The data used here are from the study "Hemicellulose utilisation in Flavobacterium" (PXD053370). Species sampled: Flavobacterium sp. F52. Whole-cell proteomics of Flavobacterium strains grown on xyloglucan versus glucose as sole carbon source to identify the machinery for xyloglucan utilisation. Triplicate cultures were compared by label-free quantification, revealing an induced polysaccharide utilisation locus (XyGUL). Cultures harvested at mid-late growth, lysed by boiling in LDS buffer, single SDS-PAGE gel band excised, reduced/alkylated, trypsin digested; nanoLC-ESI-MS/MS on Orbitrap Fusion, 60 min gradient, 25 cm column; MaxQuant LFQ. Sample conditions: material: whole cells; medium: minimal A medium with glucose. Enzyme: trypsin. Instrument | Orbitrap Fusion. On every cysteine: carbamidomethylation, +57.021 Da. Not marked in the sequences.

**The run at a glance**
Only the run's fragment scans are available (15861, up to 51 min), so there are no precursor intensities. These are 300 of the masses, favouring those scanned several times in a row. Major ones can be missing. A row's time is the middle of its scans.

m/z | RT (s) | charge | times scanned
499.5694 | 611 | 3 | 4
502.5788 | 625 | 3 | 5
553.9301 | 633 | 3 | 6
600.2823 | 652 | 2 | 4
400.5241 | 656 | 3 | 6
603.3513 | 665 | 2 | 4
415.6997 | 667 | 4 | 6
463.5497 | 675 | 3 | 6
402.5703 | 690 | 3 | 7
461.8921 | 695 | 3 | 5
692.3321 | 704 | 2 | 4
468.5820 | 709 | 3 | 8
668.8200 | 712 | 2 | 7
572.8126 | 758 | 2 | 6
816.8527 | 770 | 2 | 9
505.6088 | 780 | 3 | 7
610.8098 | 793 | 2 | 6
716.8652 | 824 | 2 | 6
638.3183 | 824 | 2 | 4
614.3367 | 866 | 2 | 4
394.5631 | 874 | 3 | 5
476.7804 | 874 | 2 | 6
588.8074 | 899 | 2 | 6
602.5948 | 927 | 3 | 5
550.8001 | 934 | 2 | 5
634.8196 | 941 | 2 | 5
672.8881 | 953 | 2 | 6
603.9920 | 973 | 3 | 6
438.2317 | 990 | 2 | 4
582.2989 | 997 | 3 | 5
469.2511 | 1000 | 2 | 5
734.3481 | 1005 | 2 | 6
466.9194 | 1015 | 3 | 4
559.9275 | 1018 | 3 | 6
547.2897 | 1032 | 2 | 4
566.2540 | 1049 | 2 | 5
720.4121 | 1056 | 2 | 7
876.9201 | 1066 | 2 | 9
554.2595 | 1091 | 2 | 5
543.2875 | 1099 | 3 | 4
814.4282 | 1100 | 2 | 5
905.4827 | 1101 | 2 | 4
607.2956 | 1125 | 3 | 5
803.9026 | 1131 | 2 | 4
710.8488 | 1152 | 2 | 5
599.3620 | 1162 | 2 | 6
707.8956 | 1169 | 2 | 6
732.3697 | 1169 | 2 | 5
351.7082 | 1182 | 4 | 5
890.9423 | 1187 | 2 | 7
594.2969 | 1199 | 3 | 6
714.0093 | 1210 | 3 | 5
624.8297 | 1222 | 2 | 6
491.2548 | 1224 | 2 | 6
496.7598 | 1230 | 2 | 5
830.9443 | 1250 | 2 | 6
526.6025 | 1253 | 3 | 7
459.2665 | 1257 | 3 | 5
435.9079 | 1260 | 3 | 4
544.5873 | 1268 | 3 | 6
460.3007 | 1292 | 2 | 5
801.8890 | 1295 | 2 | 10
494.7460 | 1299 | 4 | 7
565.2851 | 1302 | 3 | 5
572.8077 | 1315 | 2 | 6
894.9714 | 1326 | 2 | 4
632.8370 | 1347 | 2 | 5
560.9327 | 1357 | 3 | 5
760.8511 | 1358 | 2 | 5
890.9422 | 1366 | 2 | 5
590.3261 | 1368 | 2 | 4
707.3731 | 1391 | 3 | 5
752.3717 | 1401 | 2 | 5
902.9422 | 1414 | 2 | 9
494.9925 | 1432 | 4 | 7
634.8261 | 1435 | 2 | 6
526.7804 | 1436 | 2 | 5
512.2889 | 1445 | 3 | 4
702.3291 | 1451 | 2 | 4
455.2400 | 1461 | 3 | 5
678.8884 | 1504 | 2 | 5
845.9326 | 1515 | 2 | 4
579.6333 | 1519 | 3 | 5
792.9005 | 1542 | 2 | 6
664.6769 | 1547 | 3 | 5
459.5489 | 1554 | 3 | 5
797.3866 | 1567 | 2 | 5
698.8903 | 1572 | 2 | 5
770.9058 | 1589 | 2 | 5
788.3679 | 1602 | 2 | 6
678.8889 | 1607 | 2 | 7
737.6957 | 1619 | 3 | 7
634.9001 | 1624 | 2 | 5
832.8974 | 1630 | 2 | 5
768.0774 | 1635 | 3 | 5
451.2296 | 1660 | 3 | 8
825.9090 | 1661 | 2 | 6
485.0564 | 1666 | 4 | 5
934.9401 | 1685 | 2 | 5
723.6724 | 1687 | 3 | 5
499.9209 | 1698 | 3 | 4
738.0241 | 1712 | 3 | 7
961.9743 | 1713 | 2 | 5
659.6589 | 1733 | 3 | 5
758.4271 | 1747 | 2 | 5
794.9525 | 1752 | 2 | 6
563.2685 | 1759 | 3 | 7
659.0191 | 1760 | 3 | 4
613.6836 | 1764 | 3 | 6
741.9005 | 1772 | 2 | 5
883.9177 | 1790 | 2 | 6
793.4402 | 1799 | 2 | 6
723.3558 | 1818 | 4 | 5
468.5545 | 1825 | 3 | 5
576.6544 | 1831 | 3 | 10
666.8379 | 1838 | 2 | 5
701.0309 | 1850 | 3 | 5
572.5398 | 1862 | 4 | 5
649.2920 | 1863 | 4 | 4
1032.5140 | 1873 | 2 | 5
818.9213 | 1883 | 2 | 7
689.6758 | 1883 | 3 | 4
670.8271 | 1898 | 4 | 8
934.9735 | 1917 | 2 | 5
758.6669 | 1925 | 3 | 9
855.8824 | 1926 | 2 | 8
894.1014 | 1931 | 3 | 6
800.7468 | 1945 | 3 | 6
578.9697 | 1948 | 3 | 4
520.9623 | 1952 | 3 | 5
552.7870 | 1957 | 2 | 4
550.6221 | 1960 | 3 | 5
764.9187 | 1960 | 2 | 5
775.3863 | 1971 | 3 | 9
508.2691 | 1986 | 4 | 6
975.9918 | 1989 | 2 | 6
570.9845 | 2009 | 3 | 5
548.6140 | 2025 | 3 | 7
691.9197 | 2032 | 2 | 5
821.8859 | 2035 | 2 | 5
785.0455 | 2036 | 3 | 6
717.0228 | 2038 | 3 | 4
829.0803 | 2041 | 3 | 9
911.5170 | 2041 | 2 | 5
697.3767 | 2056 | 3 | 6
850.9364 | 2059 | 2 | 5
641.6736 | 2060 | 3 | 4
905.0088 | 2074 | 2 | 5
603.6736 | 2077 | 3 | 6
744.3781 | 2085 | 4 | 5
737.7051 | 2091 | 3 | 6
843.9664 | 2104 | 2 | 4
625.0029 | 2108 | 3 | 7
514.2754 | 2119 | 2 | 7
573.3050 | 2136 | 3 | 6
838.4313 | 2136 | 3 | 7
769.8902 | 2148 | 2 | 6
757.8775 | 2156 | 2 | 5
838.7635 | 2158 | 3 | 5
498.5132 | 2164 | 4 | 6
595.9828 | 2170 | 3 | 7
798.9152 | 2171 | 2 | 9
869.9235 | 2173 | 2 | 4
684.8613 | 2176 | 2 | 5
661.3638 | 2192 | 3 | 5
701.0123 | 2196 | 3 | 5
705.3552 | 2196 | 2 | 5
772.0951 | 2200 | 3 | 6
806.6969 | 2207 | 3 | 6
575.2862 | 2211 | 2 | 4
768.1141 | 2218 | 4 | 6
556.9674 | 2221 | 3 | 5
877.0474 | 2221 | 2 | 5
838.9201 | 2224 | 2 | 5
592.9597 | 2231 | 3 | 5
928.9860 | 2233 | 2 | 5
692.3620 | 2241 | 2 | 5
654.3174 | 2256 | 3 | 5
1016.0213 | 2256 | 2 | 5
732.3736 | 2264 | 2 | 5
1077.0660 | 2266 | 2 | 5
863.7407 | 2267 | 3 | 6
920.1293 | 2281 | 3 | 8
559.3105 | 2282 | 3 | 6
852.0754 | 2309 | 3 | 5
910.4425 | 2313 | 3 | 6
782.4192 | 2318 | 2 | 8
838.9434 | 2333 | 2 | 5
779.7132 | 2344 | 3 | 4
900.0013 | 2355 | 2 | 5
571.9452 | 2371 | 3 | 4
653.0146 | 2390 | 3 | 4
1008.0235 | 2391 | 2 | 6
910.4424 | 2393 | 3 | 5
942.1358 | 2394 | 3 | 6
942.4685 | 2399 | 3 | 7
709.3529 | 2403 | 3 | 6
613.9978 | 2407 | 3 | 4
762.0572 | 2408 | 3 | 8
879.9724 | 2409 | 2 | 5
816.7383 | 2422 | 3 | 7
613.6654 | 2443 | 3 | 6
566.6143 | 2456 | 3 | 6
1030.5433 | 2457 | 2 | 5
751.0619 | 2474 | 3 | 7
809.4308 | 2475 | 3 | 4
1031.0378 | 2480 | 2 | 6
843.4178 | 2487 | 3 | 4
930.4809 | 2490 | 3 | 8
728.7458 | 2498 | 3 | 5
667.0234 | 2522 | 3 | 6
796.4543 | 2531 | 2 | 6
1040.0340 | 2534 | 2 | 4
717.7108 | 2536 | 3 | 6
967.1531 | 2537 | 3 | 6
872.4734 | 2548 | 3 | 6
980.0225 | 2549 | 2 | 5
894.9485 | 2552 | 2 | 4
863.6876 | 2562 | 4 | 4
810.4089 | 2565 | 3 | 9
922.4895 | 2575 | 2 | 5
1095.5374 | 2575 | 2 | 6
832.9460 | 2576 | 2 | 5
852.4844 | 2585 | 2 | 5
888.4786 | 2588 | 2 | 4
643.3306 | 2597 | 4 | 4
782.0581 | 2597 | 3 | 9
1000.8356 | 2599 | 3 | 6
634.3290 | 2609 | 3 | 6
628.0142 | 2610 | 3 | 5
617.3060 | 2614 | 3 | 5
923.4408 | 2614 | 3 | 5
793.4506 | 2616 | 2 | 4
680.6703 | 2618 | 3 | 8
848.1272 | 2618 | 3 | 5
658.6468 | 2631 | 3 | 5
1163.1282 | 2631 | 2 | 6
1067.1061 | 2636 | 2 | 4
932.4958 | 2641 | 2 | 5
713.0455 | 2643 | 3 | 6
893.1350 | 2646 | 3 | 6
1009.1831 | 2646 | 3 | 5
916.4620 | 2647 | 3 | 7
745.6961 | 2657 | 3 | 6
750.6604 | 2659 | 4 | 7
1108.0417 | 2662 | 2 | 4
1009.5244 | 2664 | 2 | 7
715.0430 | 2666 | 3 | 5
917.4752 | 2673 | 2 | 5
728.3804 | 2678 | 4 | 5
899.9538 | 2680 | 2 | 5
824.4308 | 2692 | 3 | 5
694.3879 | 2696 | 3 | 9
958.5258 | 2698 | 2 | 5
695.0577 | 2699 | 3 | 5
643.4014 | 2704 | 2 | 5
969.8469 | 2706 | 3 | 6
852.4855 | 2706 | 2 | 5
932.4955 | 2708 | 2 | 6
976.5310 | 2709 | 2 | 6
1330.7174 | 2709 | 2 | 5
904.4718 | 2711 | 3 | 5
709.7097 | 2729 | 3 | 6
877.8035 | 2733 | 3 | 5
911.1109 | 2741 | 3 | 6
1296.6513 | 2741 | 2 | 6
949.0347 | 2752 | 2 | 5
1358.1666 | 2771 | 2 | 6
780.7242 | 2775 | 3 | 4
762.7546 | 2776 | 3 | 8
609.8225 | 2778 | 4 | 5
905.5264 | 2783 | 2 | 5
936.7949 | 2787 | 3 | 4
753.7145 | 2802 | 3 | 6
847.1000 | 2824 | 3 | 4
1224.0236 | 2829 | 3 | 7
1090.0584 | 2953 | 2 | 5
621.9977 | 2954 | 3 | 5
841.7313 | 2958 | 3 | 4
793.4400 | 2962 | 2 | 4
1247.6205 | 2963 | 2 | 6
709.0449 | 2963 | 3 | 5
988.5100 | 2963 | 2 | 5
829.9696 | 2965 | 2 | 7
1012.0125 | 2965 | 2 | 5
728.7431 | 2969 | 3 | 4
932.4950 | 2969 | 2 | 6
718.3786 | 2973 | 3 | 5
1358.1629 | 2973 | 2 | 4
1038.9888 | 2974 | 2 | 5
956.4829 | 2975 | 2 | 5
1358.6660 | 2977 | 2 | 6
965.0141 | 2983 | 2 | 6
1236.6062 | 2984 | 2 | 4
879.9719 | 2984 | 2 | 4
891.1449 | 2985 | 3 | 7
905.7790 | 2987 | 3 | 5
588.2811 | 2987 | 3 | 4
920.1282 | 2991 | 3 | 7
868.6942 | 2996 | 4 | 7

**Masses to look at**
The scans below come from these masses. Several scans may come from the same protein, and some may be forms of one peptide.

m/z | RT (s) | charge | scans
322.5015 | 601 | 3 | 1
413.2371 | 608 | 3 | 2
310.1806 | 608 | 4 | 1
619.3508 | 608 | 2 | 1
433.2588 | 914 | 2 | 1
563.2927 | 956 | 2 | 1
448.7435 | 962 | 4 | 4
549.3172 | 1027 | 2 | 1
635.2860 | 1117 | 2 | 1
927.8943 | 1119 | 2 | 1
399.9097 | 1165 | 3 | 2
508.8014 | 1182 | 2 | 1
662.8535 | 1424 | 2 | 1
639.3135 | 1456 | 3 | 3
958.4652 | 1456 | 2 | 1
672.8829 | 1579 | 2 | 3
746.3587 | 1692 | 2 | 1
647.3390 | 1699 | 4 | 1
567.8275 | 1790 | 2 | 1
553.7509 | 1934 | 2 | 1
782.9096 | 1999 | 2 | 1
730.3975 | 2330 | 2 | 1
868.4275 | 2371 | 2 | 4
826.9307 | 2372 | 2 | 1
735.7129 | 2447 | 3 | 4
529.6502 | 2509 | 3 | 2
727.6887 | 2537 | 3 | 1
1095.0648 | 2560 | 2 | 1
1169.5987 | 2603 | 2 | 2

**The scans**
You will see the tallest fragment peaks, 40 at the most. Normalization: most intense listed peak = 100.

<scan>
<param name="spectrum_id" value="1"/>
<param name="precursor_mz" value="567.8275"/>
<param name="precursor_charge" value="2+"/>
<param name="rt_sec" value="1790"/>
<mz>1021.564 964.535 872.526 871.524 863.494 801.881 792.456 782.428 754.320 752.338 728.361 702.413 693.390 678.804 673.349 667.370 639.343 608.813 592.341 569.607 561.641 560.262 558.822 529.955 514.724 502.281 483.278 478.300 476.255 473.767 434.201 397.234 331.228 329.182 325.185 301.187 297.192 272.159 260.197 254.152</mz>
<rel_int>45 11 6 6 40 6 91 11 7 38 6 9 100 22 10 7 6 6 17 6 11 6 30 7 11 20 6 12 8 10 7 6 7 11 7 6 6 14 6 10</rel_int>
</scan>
Fragment matches: y2 at 260.197; b3 at 272.159; b4-H2O at 325.185; internal-GTAV at 329.182; internal-TNFA at 434.201; y9-H2O²⁺ at 473.767; y4 at 478.300; y10-H2O²⁺ at 502.281; precursor-H2O²⁺ at 558.822; y5 at 592.341; b7-H2O at 639.343; y6 at 693.390; y7 at 792.456; y8 at 863.494; y9 at 964.535; y10 at 1021.564
Interpretation: IGTAVTNFAIK
Probability: 85%
Alternatives: IGTAVTNFALK, probability 15%
Mass alone cannot separate the I and L versions.

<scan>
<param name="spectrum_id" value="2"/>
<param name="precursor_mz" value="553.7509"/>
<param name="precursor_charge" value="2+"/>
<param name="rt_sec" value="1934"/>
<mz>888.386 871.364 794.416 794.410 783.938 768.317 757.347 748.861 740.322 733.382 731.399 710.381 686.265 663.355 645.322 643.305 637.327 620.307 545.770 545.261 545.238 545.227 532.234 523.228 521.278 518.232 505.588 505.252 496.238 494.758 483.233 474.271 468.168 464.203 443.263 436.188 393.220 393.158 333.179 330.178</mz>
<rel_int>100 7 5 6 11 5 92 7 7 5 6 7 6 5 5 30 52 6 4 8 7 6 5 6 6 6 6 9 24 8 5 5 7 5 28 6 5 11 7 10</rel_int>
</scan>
Fragment matches: y3 at 333.179; internal-FMN at 393.158; y7-NH3²⁺ at 436.188; y4 at 496.238; y8²⁺ at 518.232; precursor-NH3²⁺ at 545.238; y5 at 643.305; y6-NH3 at 740.322; y6 at 757.347; y7-NH3 at 871.364; y7 at 888.386
Interpretation: AFMNFYEGK
Probability: 99%
Alternatives: none

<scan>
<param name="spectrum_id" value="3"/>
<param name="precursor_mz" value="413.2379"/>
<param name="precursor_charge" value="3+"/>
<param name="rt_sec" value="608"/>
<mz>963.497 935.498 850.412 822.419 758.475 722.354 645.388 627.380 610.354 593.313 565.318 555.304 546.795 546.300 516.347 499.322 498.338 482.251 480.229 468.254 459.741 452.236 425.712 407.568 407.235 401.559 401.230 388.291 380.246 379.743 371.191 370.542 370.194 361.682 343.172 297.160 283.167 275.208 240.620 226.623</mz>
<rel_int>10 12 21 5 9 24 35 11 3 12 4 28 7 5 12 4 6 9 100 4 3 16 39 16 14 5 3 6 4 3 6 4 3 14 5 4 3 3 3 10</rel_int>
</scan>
Fragment matches: b4²⁺ at 240.620; y2 at 275.208; b5²⁺ at 297.160; b3 at 343.172; b6²⁺ at 361.682; internal-IEQ at 371.191; y6²⁺ at 379.743; y3 at 388.291; precursor-H2O³⁺ at 407.235; precursor-NH3³⁺ at 407.568; b7²⁺ at 425.712; a4 at 452.236; b4 at 480.229; b8²⁺ at 482.251; y4-H2O at 498.338; y4-NH3 at 499.322; y4 at 516.347; b9²⁺ at 546.300; a5 at 565.318; b5 at 593.313; y5-H2O at 627.380; y5 at 645.388; b6 at 722.354; y6 at 758.475; a7 at 822.419; b7 at 850.412; a8 at 935.498; b8 at 963.497
Interpretation: GREHIEQLKK
Probability: 99%
Alternatives: none

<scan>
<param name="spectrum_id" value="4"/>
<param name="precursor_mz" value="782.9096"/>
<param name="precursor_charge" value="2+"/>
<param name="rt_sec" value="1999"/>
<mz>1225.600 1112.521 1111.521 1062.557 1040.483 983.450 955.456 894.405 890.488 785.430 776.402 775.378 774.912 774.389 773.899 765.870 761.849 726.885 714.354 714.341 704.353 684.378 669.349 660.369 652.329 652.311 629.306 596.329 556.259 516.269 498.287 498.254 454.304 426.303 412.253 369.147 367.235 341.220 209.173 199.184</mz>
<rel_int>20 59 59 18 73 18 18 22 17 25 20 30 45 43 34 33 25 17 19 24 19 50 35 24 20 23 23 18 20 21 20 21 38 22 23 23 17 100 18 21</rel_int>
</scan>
Fragment matches: b3 at 341.220; b4 at 454.304; y10²⁺ at 556.259; y12²⁺ at 669.349; y6-H2O at 704.353; precursor-H2O²⁺ at 773.899; precursor-NH3²⁺ at 774.389; y8 at 983.450; y9 at 1040.483; y10 at 1111.521; y10 isotope at 1112.521
Interpretation: NLILAGNFNM(+15.99)TNVK
Probability: 90%
Alternatives: none

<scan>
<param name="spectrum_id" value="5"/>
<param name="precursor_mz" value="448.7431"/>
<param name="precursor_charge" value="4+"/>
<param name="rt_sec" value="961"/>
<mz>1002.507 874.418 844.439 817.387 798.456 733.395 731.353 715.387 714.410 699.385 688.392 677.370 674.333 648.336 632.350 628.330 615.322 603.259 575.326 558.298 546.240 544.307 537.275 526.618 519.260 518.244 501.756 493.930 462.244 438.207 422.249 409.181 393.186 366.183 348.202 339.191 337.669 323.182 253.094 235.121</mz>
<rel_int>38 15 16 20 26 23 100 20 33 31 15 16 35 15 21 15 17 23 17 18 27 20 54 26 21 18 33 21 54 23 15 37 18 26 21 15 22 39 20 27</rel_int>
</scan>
Fragment matches: y5²⁺ at 339.191; b10²⁺ at 501.756; b11²⁺ at 558.298; b12²⁺ at 615.322; y5 at 677.370; b8 at 817.387; b9 at 874.418; b10 at 1002.507
Interpretation: IEGTTSLDGKLNLKM(+15.99)R
Probability: 90%
Alternatives: none

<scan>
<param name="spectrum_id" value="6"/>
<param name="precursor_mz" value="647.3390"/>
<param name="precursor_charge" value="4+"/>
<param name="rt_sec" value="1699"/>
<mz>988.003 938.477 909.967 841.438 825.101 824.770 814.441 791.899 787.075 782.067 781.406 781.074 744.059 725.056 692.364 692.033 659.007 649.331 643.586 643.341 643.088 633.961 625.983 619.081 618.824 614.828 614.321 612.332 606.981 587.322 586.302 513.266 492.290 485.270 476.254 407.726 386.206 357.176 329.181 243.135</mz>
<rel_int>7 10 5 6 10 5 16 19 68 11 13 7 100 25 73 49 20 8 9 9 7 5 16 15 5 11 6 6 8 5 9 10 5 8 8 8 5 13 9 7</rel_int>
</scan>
Fragment matches: internal-LE at 243.135; a4 at 329.181; b4 at 357.176; y7²⁺ at 407.726; y8²⁺ at 476.254; a6 at 485.270; b6 at 513.266; y15³⁺ at 606.981; b7 at 612.332; y16³⁺ at 625.983; precursor-NH3⁴⁺ at 643.088; precursor-NH3⁴⁺ isotope at 643.341; precursor-NH3⁴⁺ 2nd isotope at 643.586; y17³⁺ at 659.007; y18³⁺ at 692.033; y18³⁺ isotope at 692.364; y19³⁺ at 725.056; y20³⁺ at 744.059; y21³⁺ at 787.075; y13²⁺ at 791.899; y7 at 814.441; y22³⁺ at 824.770; y22³⁺ isotope at 825.101; y14²⁺ at 841.438; y15²⁺ at 909.967; y16²⁺ at 938.477; y17²⁺ at 988.003
Interpretation: GGLEGVVVGHVLTCEKHPDADRLK
Probability: 99%
Alternatives: none

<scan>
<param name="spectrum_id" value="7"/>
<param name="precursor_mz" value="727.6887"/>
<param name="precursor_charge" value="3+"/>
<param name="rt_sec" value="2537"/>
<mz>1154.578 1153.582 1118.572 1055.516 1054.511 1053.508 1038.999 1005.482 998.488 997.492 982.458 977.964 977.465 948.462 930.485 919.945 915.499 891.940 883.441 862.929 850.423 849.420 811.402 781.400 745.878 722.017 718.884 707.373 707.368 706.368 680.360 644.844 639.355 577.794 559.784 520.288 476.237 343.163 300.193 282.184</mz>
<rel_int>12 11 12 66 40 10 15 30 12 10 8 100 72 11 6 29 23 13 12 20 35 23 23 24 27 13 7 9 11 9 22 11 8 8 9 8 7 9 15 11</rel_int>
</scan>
Fragment matches: b3 at 343.163; y10²⁺ at 559.784; y5 at 639.355; y12²⁺ at 644.844; y13²⁺ at 680.360; precursor-NH3³⁺ at 722.017; y14²⁺ at 745.878; y15²⁺ at 781.400; y7 at 811.402; y16²⁺ at 862.929; y18²⁺ at 919.945; y8 at 948.462; y19²⁺ at 977.465; y19²⁺ isotope at 977.964; y9 at 1005.482; y10 at 1118.572
Interpretation: NLDGGYAMAGLLGHGDAFVFR
Probability: 99%
Alternatives: none

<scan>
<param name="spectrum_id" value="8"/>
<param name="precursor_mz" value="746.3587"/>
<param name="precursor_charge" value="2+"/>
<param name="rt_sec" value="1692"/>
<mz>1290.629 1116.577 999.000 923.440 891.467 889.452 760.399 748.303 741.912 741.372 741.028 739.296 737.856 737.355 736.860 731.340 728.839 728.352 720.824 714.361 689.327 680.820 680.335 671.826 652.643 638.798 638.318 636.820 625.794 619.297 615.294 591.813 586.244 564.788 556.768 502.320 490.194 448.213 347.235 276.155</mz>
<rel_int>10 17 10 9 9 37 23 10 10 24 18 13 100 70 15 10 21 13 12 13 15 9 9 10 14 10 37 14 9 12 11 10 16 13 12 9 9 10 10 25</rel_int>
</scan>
Fragment matches: y2 at 276.155; b5 at 490.194; y4 at 502.320; b6-NH3 at 586.244; y11-H2O²⁺ at 636.820; y12-H2O²⁺ at 680.335; y12-NH3²⁺ at 680.820; precursor-H2O²⁺ at 737.355; precursor-NH3²⁺ at 737.856; y6 at 760.399; y7 at 889.452; y9 at 1116.577; y11 at 1290.629
Interpretation: NSSSNLEEEIIEK
Probability: 99%
Alternatives: none

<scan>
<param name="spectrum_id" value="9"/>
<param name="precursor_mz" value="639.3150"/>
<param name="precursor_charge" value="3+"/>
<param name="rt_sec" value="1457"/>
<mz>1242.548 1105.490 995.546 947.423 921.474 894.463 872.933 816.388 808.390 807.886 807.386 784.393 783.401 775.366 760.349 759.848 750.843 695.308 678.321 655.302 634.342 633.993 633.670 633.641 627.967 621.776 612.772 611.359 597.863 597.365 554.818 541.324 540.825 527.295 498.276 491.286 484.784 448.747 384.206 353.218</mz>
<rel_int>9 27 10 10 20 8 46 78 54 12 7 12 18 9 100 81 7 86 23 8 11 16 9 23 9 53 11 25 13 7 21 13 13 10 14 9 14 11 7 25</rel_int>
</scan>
Fragment matches: internal-LYIH at 527.295; y11-H2O²⁺ at 612.772; y11²⁺ at 621.776; precursor-NH3³⁺ at 633.641; y12²⁺ at 678.321; y13-H2O²⁺ at 750.843; y13²⁺ at 759.848; y13²⁺ isotope at 760.349; y6 at 775.366; y14-H2O²⁺ at 807.386; y14-NH3²⁺ at 807.886; y14²⁺ at 816.388; y15²⁺ at 872.933; y8 at 947.423; y10 at 1105.490; y11 at 1242.548
Interpretation: GNLLYIHGTGDDNVHYK
Probability: 99%
Alternatives: none
Looks chimeric with: KPQEGDKIVILGGENYR, charge 3, m/z 639.34; its peaks: b6 at 655.302; y6 at 695.308; b7 at 783.401; y7 at 808.390; y8 at 921.474; b9 at 995.546

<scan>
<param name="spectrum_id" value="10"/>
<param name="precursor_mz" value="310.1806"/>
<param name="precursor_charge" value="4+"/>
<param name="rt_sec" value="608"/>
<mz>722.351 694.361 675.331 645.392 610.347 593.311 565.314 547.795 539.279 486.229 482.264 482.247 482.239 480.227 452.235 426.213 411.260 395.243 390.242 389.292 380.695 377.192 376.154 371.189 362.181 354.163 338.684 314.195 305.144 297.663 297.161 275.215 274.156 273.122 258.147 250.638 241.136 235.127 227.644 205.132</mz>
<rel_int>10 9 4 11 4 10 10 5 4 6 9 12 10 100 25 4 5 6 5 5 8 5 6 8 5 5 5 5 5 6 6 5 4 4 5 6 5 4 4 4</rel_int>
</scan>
The same neutral mass as scan 3, in a different charge state and at about the same time. The peaks in common include scan 3's b4, b5, b5²⁺, b6, b8²⁺ and y5.
Fragment matches: b5²⁺ at 297.161; y5-H2O²⁺ at 314.195; internal-IEQ at 371.189; a4 at 452.235; b4 at 480.227; b8²⁺ at 482.247; a5 at 565.314; b5 at 593.311; y5 at 645.392; a6 at 694.361; b6 at 722.351
Interpretation: GREHIEQLKK
Probability: 90%
Alternatives: none

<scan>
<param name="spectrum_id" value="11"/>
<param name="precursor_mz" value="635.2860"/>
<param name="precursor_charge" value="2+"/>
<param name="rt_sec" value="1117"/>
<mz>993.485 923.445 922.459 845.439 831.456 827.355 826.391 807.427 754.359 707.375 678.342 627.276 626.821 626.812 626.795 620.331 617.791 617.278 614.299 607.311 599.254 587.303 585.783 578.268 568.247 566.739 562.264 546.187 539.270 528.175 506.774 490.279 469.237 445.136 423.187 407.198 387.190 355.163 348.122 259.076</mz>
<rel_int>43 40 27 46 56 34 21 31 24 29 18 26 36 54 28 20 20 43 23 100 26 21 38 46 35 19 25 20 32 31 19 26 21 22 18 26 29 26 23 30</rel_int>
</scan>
Fragment matches: b2-H2O at 259.076; b3 at 348.122; y3 at 407.198; b4-H2O at 445.136; b5-H2O at 546.187; y10-NH3²⁺ at 562.264; y5 at 607.311; y7 at 807.427; y8 at 922.459; y9 at 993.485
Interpretation: EM(+15.99)ADTVTVMEK
Probability: 99%
Alternatives: none

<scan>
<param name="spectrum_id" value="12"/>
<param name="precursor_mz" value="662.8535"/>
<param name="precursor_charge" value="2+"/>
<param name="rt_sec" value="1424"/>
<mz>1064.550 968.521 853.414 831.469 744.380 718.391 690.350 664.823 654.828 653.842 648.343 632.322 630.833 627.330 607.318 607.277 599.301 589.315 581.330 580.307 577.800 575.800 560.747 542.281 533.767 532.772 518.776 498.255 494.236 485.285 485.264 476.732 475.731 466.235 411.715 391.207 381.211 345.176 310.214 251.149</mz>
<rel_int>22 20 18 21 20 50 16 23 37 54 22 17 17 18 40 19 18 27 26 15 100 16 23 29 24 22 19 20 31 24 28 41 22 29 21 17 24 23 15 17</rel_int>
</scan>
Fragment matches: internal-HL at 251.149; y3 at 381.211; b5 at 494.236; y9-NH3²⁺ at 533.767; y9²⁺ at 542.281; y10²⁺ at 577.800; y5 at 581.330; b6-H2O at 589.315; b6 at 607.318; y11²⁺ at 627.330; precursor-H2O²⁺ at 653.842; y6 at 718.391; b7 at 744.380; y7 at 831.469; y8 at 968.521
Interpretation: AVADHLHLSSFK
Probability: 99%
Alternatives: none

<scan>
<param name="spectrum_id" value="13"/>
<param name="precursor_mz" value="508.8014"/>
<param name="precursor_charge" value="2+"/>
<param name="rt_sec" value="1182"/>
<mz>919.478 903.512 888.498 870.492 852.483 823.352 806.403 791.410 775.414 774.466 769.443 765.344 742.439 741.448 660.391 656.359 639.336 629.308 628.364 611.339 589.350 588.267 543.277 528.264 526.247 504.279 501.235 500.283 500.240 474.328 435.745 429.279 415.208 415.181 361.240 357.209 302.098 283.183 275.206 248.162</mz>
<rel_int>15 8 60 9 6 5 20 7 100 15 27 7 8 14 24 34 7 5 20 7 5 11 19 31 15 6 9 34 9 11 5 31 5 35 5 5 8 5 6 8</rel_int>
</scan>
Fragment matches: y2 at 248.162; internal-DAD at 302.098; b3 at 357.209; y3 at 361.240; internal-IDAD at 415.181; b8²⁺ at 435.745; y4 at 474.328; precursor-NH3²⁺ at 500.283; b5-NH3 at 526.247; b5 at 543.277; y5 at 589.350; a6 at 628.364; b6-NH3 at 639.336; b6 at 656.359; y6 at 660.391; a7 at 741.448; b7 at 769.443; y7 at 775.414; b8-H2O at 852.483; b8 at 870.492; y8 at 888.498
Interpretation: KIDADLITK
Probability: 99%
Alternatives: none

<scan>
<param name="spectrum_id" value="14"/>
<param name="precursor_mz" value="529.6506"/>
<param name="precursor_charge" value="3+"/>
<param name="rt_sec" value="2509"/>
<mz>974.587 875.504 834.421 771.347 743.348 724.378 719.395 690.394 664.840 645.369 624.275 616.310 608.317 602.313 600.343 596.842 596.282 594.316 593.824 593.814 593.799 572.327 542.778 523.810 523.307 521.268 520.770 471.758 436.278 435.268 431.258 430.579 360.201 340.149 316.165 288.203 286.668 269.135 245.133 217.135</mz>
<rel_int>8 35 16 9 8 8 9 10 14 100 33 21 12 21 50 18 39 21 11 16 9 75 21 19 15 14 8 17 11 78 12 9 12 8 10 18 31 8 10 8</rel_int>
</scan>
Fragment matches: internal-PFA at 316.165; y12³⁺ at 430.579; y10²⁺ at 523.307; y10²⁺ isotope at 523.810; y11²⁺ at 596.842; y6 at 600.343; y12²⁺ at 645.369; internal-PFAVFK at 690.394; y8 at 875.504
Interpretation: LAIPFAVFKPTGLGR
Probability: 90%
Alternatives: none

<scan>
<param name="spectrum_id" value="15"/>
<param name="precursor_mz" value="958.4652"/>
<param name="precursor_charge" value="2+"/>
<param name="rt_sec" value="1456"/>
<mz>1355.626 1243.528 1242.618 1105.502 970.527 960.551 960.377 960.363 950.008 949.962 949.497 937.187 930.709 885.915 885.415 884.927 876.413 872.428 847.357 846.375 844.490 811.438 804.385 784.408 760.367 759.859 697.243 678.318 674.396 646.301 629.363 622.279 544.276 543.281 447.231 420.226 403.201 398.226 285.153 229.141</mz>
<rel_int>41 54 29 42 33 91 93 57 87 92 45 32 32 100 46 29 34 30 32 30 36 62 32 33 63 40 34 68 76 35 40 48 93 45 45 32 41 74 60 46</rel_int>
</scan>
The same neutral mass as scan 9, at another charge and at about the same time. Recurring here: scan 9's y10, y12²⁺ and y13²⁺.
Fragment matches: b3 at 285.153; y3 at 447.231; b5-NH3 at 544.276; b6 at 674.396; y12²⁺ at 678.318; y13²⁺ at 759.859; y13²⁺ isotope at 760.367; b7 at 811.438; b16-H2O²⁺ at 876.413; b16²⁺ at 885.415; precursor-NH3²⁺ at 949.962; y10 at 1105.502; y12 at 1355.626
Interpretation: GNLLYIHGTGDDNVHYK
Probability: 90%
Alternatives: none

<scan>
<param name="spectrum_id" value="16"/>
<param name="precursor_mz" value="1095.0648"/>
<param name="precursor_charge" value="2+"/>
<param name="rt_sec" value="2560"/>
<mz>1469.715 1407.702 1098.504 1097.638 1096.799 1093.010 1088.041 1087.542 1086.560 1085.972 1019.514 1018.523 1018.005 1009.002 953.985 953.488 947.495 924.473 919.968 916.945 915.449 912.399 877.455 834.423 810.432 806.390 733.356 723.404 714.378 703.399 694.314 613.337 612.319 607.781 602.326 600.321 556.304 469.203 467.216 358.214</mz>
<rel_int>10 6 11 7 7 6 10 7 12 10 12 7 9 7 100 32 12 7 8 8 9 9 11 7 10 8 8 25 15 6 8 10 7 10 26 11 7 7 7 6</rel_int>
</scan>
Fragment matches: y6 at 602.326; y7 at 733.356; y8 at 834.423; b8 at 915.449; y17²⁺ at 916.945; y9 at 947.495; precursor-NH3²⁺ at 1086.560
Interpretation: IKDGWTDVDVIITMPAVMGK
Probability: 90%
Alternatives: none

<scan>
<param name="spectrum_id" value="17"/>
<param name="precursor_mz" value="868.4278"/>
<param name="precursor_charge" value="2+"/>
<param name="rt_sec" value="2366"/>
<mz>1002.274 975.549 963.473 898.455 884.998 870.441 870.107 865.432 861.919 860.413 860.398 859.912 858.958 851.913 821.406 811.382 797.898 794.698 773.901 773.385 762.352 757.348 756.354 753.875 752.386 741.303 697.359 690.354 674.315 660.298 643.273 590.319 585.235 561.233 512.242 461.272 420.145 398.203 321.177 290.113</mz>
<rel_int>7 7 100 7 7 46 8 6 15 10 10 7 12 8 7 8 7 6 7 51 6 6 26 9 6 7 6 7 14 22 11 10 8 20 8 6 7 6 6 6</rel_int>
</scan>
Fragment matches: y4 at 461.272; y5 at 590.319; b6-NH3 at 643.273; b6 at 660.298; b7-NH3 at 756.354; y13²⁺ at 762.352; b7 at 773.385; precursor-NH3²⁺ at 859.912; precursor-NH3²⁺ isotope at 860.413; b8 at 870.441; y8 at 963.473
Interpretation: LVADNM(+15.99)IPFEEINSK
Probability: 90%
Alternatives: none

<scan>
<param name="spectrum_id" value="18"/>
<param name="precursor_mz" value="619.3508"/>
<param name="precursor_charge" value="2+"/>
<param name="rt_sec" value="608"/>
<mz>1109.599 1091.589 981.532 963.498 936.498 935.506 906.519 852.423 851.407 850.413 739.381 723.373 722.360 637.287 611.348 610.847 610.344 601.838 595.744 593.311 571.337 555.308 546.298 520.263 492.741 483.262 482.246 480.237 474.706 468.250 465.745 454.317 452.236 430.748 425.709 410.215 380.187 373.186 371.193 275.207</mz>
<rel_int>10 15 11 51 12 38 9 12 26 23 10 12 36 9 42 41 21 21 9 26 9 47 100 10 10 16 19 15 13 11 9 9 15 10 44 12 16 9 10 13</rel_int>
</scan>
The same neutral mass as scan 3, at another charge and at about the same time. The peaks in common include that scan's b5, b6, b7, b7²⁺, b8, b8²⁺, b9²⁺ and y2.
Fragment matches: y2 at 275.207; internal-IEQ at 371.193; b7²⁺ at 425.709; b8²⁺ at 482.246; b9²⁺ at 546.298; b5 at 593.311; precursor-H2O²⁺ at 610.344; b6 at 722.360; b7 at 850.413; a8 at 935.506; b8 at 963.498; b9 at 1091.589
Interpretation: GREHIEQLKK
Probability: 98%
Alternatives: none

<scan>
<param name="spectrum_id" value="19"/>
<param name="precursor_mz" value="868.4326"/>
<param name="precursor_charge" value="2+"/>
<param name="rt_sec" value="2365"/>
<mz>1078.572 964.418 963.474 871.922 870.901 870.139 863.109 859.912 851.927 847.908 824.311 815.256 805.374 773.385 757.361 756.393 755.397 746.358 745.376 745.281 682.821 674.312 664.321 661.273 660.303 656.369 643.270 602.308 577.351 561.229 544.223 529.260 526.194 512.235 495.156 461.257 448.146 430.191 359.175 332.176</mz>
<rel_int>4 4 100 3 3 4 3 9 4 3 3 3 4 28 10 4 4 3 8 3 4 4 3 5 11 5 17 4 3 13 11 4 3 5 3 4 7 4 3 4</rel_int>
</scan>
Same precursor as scan 17 and at about the same time. Recurring here: scan 17's b6, b7 and y8.
Fragment matches: b6-NH3 at 643.270; b6 at 660.303; b7 at 773.385; precursor-NH3²⁺ at 859.912; y8 at 963.474
Interpretation: LVADNM(+15.99)IPFEEINSK
Probability: 60%
Alternatives: none

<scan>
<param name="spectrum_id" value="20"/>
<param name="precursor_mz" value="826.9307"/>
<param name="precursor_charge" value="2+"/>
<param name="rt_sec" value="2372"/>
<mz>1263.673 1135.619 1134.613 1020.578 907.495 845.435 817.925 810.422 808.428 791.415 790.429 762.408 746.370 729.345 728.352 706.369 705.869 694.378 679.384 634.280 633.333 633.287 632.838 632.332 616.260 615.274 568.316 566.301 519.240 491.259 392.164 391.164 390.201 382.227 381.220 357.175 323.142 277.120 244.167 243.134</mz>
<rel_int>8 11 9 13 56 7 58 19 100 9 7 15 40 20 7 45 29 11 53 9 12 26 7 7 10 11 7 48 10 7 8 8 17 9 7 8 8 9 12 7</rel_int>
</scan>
Fragment matches: b2 at 243.134; y2 at 244.167; internal-GQH at 323.142; internal-ENL at 357.175; y3 at 381.220; b3 at 390.201; b4 at 519.240; y5 at 566.301; b5-H2O at 615.274; b5-NH3 at 616.260; y11²⁺ at 632.332; y11²⁺ isotope at 632.838; b5 at 633.287; y6 at 679.384; y12²⁺ at 705.869; y12²⁺ isotope at 706.369; b6-H2O at 728.352; b6-NH3 at 729.345; b6 at 746.370; y13²⁺ at 762.408; y7-H2O at 790.429; y7-NH3 at 791.415; y7 at 808.428; precursor-H2O²⁺ at 817.925; b7 at 845.435; y8 at 907.495; y9 at 1020.578; y10 at 1134.613; y10 isotope at 1135.619; y11 at 1263.673
Interpretation: ELFENLVELGQHPK
Probability: 99%
Alternatives: none

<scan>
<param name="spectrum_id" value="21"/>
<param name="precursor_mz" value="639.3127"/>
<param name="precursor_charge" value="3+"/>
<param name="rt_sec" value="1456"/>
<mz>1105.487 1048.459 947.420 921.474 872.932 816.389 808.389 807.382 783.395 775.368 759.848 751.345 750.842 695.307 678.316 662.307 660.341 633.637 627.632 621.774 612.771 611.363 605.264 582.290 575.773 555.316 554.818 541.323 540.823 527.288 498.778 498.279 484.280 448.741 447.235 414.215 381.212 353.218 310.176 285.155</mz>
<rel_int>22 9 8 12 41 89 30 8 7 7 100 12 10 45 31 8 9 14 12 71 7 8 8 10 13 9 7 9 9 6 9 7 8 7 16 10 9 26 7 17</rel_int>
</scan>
The same neutral mass as scan 15, in a different charge state and at about the same time. Shared peaks include that scan's b3, y3, y10, y12²⁺ and y13²⁺.
Fragment matches: b3 at 285.155; y2 at 310.176; b4-NH3 at 381.212; internal-YIH at 414.215; y3 at 447.235; y15³⁺ at 582.290; y11-H2O²⁺ at 612.771; y11²⁺ at 621.774; precursor-NH3³⁺ at 633.637; y5 at 660.341; y12²⁺ at 678.316; y13-H2O²⁺ at 750.842; y13-H2O²⁺ isotope at 751.345; y13²⁺ at 759.848; y6 at 775.368; y14-H2O²⁺ at 807.382; y14²⁺ at 816.389; y15²⁺ at 872.932; y8 at 947.420; y9 at 1048.459; y10 at 1105.487
Interpretation: GNLLYIHGTGDDNVHYK
Probability: 99%
Alternatives: none
Looks chimeric with: KPQEGDKIVILGGENYR, charge 3, m/z 639.34; its peaks: y6 at 695.307; b7 at 783.395; y7 at 808.389; y8 at 921.474

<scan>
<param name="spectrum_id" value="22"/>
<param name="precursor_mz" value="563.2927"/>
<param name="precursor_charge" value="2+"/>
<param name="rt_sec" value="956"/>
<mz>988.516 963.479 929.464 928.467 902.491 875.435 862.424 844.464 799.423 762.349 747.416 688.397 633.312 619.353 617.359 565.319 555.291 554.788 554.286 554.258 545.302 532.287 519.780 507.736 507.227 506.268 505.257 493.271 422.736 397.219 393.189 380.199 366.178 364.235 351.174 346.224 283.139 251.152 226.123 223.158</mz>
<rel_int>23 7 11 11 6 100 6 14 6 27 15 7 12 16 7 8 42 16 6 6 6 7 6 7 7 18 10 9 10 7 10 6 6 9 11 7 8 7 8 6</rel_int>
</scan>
Fragment matches: a2 at 223.158; b2 at 251.152; b3-H2O at 346.224; b3 at 364.235; b4 at 493.271; y4 at 505.257; precursor-H2O²⁺ at 554.286; precursor-NH3²⁺ at 554.788; y5 at 633.312; y6 at 762.349; y7 at 875.435; y8 at 988.516
Interpretation: HLIEQGCIR
Probability: 99%
Alternatives: none

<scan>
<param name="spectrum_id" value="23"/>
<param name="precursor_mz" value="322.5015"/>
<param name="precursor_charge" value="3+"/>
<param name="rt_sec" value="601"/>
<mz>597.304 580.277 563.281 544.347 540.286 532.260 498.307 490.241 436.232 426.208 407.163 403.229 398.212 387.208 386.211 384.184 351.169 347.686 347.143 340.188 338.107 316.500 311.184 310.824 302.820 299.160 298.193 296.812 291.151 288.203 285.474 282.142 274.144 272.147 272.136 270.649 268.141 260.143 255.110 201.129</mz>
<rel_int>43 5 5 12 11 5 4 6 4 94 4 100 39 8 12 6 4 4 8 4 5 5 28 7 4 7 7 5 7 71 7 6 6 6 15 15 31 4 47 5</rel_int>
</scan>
Fragment matches: b2-NH3 at 255.110; y4²⁺ at 270.649; b2 at 272.136; b5²⁺ at 282.142; y2 at 288.203; y5²⁺ at 299.160; internal-RPG at 311.184; precursor-H2O³⁺ at 316.500; y6²⁺ at 347.686; y3-NH3 at 386.211; a4 at 398.212; y3 at 403.229; b4 at 426.208; y4 at 540.286; y5-NH3 at 580.277; y5 at 597.304
Interpretation: DRPGHDLR
Probability: 99%
Alternatives: none

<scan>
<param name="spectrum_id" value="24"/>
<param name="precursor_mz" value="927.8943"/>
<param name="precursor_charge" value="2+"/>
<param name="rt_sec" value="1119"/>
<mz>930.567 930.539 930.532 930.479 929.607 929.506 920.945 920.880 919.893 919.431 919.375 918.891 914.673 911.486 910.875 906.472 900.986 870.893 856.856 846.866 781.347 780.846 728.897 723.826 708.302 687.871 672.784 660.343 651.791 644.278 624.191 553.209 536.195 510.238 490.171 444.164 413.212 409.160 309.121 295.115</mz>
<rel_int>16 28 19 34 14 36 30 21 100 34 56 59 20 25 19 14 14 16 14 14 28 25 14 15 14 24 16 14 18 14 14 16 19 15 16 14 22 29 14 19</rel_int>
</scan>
Fragment matches: b2 at 295.115; b3 at 409.160; y3 at 413.212; b5 at 553.209; y12²⁺ at 651.791; y14²⁺ at 723.826; y15²⁺ at 780.846; y15²⁺ isotope at 781.347; precursor-H2O²⁺ at 918.891; precursor-NH3²⁺ at 919.375
Interpretation: YMNSGPGNASGCFVHEK
Probability: 90%
Alternatives: none

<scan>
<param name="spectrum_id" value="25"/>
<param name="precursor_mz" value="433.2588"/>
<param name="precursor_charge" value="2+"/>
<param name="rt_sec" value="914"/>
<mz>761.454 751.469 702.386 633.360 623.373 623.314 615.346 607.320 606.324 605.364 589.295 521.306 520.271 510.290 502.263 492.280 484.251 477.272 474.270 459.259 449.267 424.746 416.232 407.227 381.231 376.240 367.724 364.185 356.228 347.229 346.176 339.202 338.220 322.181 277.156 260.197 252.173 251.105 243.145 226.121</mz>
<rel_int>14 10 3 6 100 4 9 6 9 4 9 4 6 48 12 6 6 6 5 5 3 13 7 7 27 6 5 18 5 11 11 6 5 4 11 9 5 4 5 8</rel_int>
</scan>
Fragment matches: b2-NH3 at 226.121; b2 at 243.145; internal-YS at 251.105; y2 at 260.197; internal-LY at 277.156; b3-H2O at 338.220; b3-NH3 at 339.202; internal-LYS-H2O at 346.176; y3 at 347.229; b3 at 356.228; internal-LYS at 364.185; y6-NH3²⁺ at 367.724; y6²⁺ at 376.240; precursor-NH3²⁺ at 424.746; internal-LYSL at 477.272; y4-H2O at 492.280; b4-NH3 at 502.263; y4 at 510.290; b5-NH3 at 589.295; y5-H2O at 605.364; b5 at 606.324; y5 at 623.373; b6-NH3 at 702.386; y6 at 751.469
Interpretation: NKLYSLK
Probability: 98%
Alternatives: none

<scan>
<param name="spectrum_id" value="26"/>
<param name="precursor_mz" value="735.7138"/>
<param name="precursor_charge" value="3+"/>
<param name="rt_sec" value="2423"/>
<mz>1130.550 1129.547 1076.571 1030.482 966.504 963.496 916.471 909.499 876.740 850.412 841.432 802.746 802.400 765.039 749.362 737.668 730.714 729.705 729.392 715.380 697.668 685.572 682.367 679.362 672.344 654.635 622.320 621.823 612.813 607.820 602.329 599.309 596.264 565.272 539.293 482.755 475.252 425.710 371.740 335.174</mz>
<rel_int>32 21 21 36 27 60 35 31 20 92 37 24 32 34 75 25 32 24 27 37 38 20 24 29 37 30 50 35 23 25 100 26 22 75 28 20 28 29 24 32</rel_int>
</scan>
Compared with scan 16, the neutral mass is about 16.00 Da heavier. The peaks in common include that scan's y6. Shifted by that mass: scan 16's y7 to 749.362, y8 to 850.412, y9 to 963.496.
Fragment matches: y3 at 335.174; y8²⁺ at 425.710; b10²⁺ at 565.272; y6 at 602.329; b11-H2O²⁺ at 612.813; b11²⁺ at 621.823; b11²⁺ isotope at 622.320; precursor-H2O³⁺ at 729.705; y7 at 749.362; b14²⁺ at 802.400; y8 at 850.412; y9 at 963.496; b9 at 1030.482; y10 at 1076.571; b10 at 1129.547
Interpretation: IKDGWTDVDVIITM(+15.99)PAVMGK
Probability: 90%
Alternatives: none

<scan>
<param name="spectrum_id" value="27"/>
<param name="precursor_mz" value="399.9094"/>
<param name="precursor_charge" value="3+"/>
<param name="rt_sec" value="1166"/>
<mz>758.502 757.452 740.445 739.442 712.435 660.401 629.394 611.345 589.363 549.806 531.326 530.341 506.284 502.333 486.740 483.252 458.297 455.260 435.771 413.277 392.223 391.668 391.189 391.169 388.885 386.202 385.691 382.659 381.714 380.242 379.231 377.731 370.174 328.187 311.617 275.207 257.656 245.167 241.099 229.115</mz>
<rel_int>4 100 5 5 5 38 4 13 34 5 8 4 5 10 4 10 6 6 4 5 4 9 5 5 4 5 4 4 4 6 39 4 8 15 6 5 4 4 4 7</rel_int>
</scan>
Fragment matches: internal-VE at 229.115; y2 at 275.207; b3 at 328.187; y7²⁺ at 379.231; internal-ASNL at 386.202; y8²⁺ at 435.771; internal-PASNL at 483.252; y4 at 502.333; y5 at 589.363; internal-PASNLK at 611.345; y6 at 660.401; y7-H2O at 739.442; y7 at 757.452
Interpretation: VVEIPASNLKK
Probability: 99%
Alternatives: none

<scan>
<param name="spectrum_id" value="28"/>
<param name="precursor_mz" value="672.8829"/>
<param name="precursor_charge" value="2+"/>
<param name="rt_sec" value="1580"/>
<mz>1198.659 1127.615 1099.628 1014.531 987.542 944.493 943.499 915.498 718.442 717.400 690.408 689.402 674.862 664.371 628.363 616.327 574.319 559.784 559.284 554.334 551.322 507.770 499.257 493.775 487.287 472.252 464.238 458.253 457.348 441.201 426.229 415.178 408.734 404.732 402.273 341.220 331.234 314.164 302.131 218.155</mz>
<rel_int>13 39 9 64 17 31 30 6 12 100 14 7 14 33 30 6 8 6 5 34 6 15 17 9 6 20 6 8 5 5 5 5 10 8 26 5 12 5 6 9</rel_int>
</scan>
Fragment matches: y3 at 331.234; y4 at 402.273; b8²⁺ at 472.252; b9-NH3²⁺ at 499.257; b9²⁺ at 507.770; b5 at 554.334; y6 at 628.363; precursor-NH3²⁺ at 664.371; b6 at 717.400; a8 at 915.498; b8 at 943.499; b9 at 1014.531; a10 at 1099.628; b10 at 1127.615; b11 at 1198.659
Interpretation: RIGLNYPEAIAK
Probability: 99%
Alternatives: none

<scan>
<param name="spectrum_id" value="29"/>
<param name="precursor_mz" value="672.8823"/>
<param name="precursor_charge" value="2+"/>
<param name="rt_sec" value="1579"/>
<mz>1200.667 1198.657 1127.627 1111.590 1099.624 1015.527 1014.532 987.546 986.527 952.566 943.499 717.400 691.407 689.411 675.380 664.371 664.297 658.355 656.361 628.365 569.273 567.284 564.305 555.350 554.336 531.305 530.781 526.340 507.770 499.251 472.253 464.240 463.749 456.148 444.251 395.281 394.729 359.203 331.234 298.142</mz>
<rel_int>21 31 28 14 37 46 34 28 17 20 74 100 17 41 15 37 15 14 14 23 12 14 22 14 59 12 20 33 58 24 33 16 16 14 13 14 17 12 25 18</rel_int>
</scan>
Same precursor as scan 28 and at about the same time. Shared peaks include that scan's b8, b8²⁺, b9, b9²⁺, b10, b11, y3 and y6.
Fragment matches: y3 at 331.234; b6²⁺ at 359.203; b8-NH3²⁺ at 463.749; b8²⁺ at 472.253; b9-NH3²⁺ at 499.251; b9²⁺ at 507.770; a5 at 526.340; y5 at 531.305; b5 at 554.336; b10²⁺ at 564.305; y6 at 628.365; precursor-NH3²⁺ at 664.371; b6 at 717.400; b8 at 943.499; b9 at 1014.532; a10 at 1099.624; b10 at 1127.627; b11 at 1198.657
Interpretation: RIGLNYPEAIAK
Probability: 99%
Alternatives: none

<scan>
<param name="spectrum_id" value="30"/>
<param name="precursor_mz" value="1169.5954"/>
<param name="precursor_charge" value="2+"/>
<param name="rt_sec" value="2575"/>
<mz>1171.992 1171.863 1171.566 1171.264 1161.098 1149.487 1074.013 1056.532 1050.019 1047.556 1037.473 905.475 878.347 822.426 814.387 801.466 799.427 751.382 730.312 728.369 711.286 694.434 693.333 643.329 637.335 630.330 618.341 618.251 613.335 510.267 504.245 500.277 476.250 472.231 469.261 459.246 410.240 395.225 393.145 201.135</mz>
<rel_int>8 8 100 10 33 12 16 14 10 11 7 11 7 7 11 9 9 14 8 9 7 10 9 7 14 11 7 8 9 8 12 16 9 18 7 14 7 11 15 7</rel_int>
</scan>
Fragment matches: y4 at 500.277; y5 at 637.335; b6 at 728.369; y6 at 751.382; y7 at 822.426; b19-NH3²⁺ at 1074.013; precursor-NH3²⁺ at 1161.098
Interpretation: NILNWSLNDYLGLANHPEVR
Probability: 90%
Alternatives: none

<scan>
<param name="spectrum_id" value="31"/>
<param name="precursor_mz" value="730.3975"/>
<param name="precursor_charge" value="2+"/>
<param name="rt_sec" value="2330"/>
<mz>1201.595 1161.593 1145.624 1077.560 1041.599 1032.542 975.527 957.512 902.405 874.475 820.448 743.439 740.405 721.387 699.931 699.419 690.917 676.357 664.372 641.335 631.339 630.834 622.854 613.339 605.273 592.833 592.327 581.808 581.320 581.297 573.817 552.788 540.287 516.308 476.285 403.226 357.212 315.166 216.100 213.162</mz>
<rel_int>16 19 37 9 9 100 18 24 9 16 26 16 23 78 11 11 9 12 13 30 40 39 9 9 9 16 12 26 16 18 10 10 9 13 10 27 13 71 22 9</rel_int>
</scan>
Fragment matches: b2 at 216.100; b3 at 315.166; y4 at 403.226; y5 at 516.308; y12²⁺ at 622.854; precursor-H2O²⁺ at 721.387; y7 at 743.439; y8 at 874.475; y9-H2O at 957.512; y9 at 975.527; y10 at 1032.542; y11 at 1145.624
Interpretation: TNVIGTMNLLNAAK
Probability: 99%
Alternatives: none

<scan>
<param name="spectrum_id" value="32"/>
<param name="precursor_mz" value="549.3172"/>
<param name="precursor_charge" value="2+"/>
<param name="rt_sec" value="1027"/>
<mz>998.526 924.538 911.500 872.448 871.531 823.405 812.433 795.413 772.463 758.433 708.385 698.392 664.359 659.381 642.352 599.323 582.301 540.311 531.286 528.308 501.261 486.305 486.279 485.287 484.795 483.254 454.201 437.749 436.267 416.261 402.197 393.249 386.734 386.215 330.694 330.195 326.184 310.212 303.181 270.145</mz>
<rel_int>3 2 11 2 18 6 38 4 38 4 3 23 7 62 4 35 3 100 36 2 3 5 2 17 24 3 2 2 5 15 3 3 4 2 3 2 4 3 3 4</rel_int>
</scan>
Fragment matches: y2 at 303.181; internal-PVI at 310.212; y5²⁺ at 330.195; y6²⁺ at 386.734; y3 at 416.261; y7²⁺ at 436.267; y8²⁺ at 484.795; y4 at 531.286; precursor-H2O²⁺ at 540.311; y5-NH3 at 642.352; y5 at 659.381; b6-H2O at 664.359; y6 at 772.463; y7 at 871.531
Interpretation: EPVIKDIQR
Probability: 99%
Alternatives: none

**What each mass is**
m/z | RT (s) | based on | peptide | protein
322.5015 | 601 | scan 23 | DRPGHDLR | rfbB
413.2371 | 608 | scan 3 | GREHIEQLKK | -
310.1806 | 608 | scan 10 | GREHIEQLKK | -
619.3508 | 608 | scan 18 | GREHIEQLKK | -
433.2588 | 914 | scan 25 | NKLYSLK | rplA
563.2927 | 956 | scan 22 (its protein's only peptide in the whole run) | HLIEQGCIR | Alanine racemase (A0A444VSR9) (rests on one peptide)
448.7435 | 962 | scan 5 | IEGTTSLDGKLNLKM(+15.99)R | AsmA protein (A0ABY0L7J3)
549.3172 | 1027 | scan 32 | EPVIKDIQR | rpsH
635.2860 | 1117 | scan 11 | EM(+15.99)ADTVTVMEK | Amidophosphoribosyltransferase (A0A444W2H1)
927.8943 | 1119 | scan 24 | YMNSGPGNASGCFVHEK | kynU
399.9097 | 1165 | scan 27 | VVEIPASNLKK | rpsH
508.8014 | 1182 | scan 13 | KIDADLITK | AsmA protein (A0ABY0L7J3)
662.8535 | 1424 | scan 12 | AVADHLHLSSFK | -
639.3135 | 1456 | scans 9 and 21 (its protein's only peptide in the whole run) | GNLLYIHGTGDDNVHYK | Prolyl tripeptidyl peptidase (A0AAC9GJG4) (rests on one peptide)
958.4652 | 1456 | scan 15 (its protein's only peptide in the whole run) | GNLLYIHGTGDDNVHYK | Prolyl tripeptidyl peptidase (A0AAC9GJG4) (rests on one peptide)
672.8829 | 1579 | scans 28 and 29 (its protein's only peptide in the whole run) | RIGLNYPEAIAK | CBS domain-containing protein (A0A444VWK3) (rests on one peptide)
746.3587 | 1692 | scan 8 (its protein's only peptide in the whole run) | NSSSNLEEEIIEK | Uncharacterized protein (A0AAC9CZV4) (rests on one peptide)
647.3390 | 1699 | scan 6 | GGLEGVVVGHVLTCEKHPDADRLK | -
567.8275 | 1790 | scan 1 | IGTAVTNFAIK | Proline dehydrogenase (A0A444VYX1)
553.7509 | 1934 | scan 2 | AFMNFYEGK | Amidophosphoribosyltransferase (A0A444W2H1)
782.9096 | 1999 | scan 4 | NLILAGNFNM(+15.99)TNVK | Amidophosphoribosyltransferase (A0A444W2H1)
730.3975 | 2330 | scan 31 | TNVIGTMNLLNAAK | rfbB
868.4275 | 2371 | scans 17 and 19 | LVADNM(+15.99)IPFEEINSK | Glutamate dehydrogenase/leucine dehydrogenase (A0ABY0LZF2)
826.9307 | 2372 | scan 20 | ELFENLVELGQHPK | Amidophosphoribosyltransferase (A0A444W2H1)
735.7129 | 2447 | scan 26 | IKDGWTDVDVIITM(+15.99)PAVMGK | rplA
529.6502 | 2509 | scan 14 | LAIPFAVFKPTGLGR | Proline dehydrogenase (A0A444VYX1)
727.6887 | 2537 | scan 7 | NLDGGYAMAGLLGHGDAFVFR | Amidophosphoribosyltransferase (A0A444W2H1)
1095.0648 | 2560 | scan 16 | IKDGWTDVDVIITMPAVMGK | rplA
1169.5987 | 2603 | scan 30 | NILNWSLNDYLGLANHPEVR | Glycine C-acetyltransferase (A0AAC9GGL0)

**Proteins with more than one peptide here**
- Scans 1 and 14: 2 peptides of Proline dehydrogenase (NU08_2282, A0A444VYX1, Flavobacterium anhuiense). These scans cover residues 38-48 and 121-135 of its 389 residues.
- Scans 2, 4, 7, 11 and 20: 5 peptides of Amidophosphoribosyltransferase (NU08_0730, A0A444W2H1, Flavobacterium anhuiense). These scans cover residues 148-186, 232-252 and 619-627 of its 632 residues.
- Scans 5 and 13: 2 peptides of AsmA protein (SAMN02927916_0382, A0ABY0L7J3, Flavobacterium anhuiense). These scans cover residues 222-230 and 864-879 of its 920 residues.
- Scans 16, 25 and 26: 2 peptides of Large ribosomal subunit protein uL1 (rplA, A0A1G5K826, Flavobacterium anhuiense). These scans cover residues 18-24 and 104-123 of its 229 residues.
- Scans 23 and 31: 2 peptides of dTDP-glucose 4,6-dehydratase (rfbB, A0AAC9D006, Flavobacterium anhuiense). These scans cover residues 101-114 and 286-293 of its 348 residues.
- Scans 27 and 32: 2 peptides of Small ribosomal subunit protein uS8 (rpsH, A0A1G5J7I5, Flavobacterium anhuiense). These scans cover residues 43-53 and 91-99 of its 152 residues.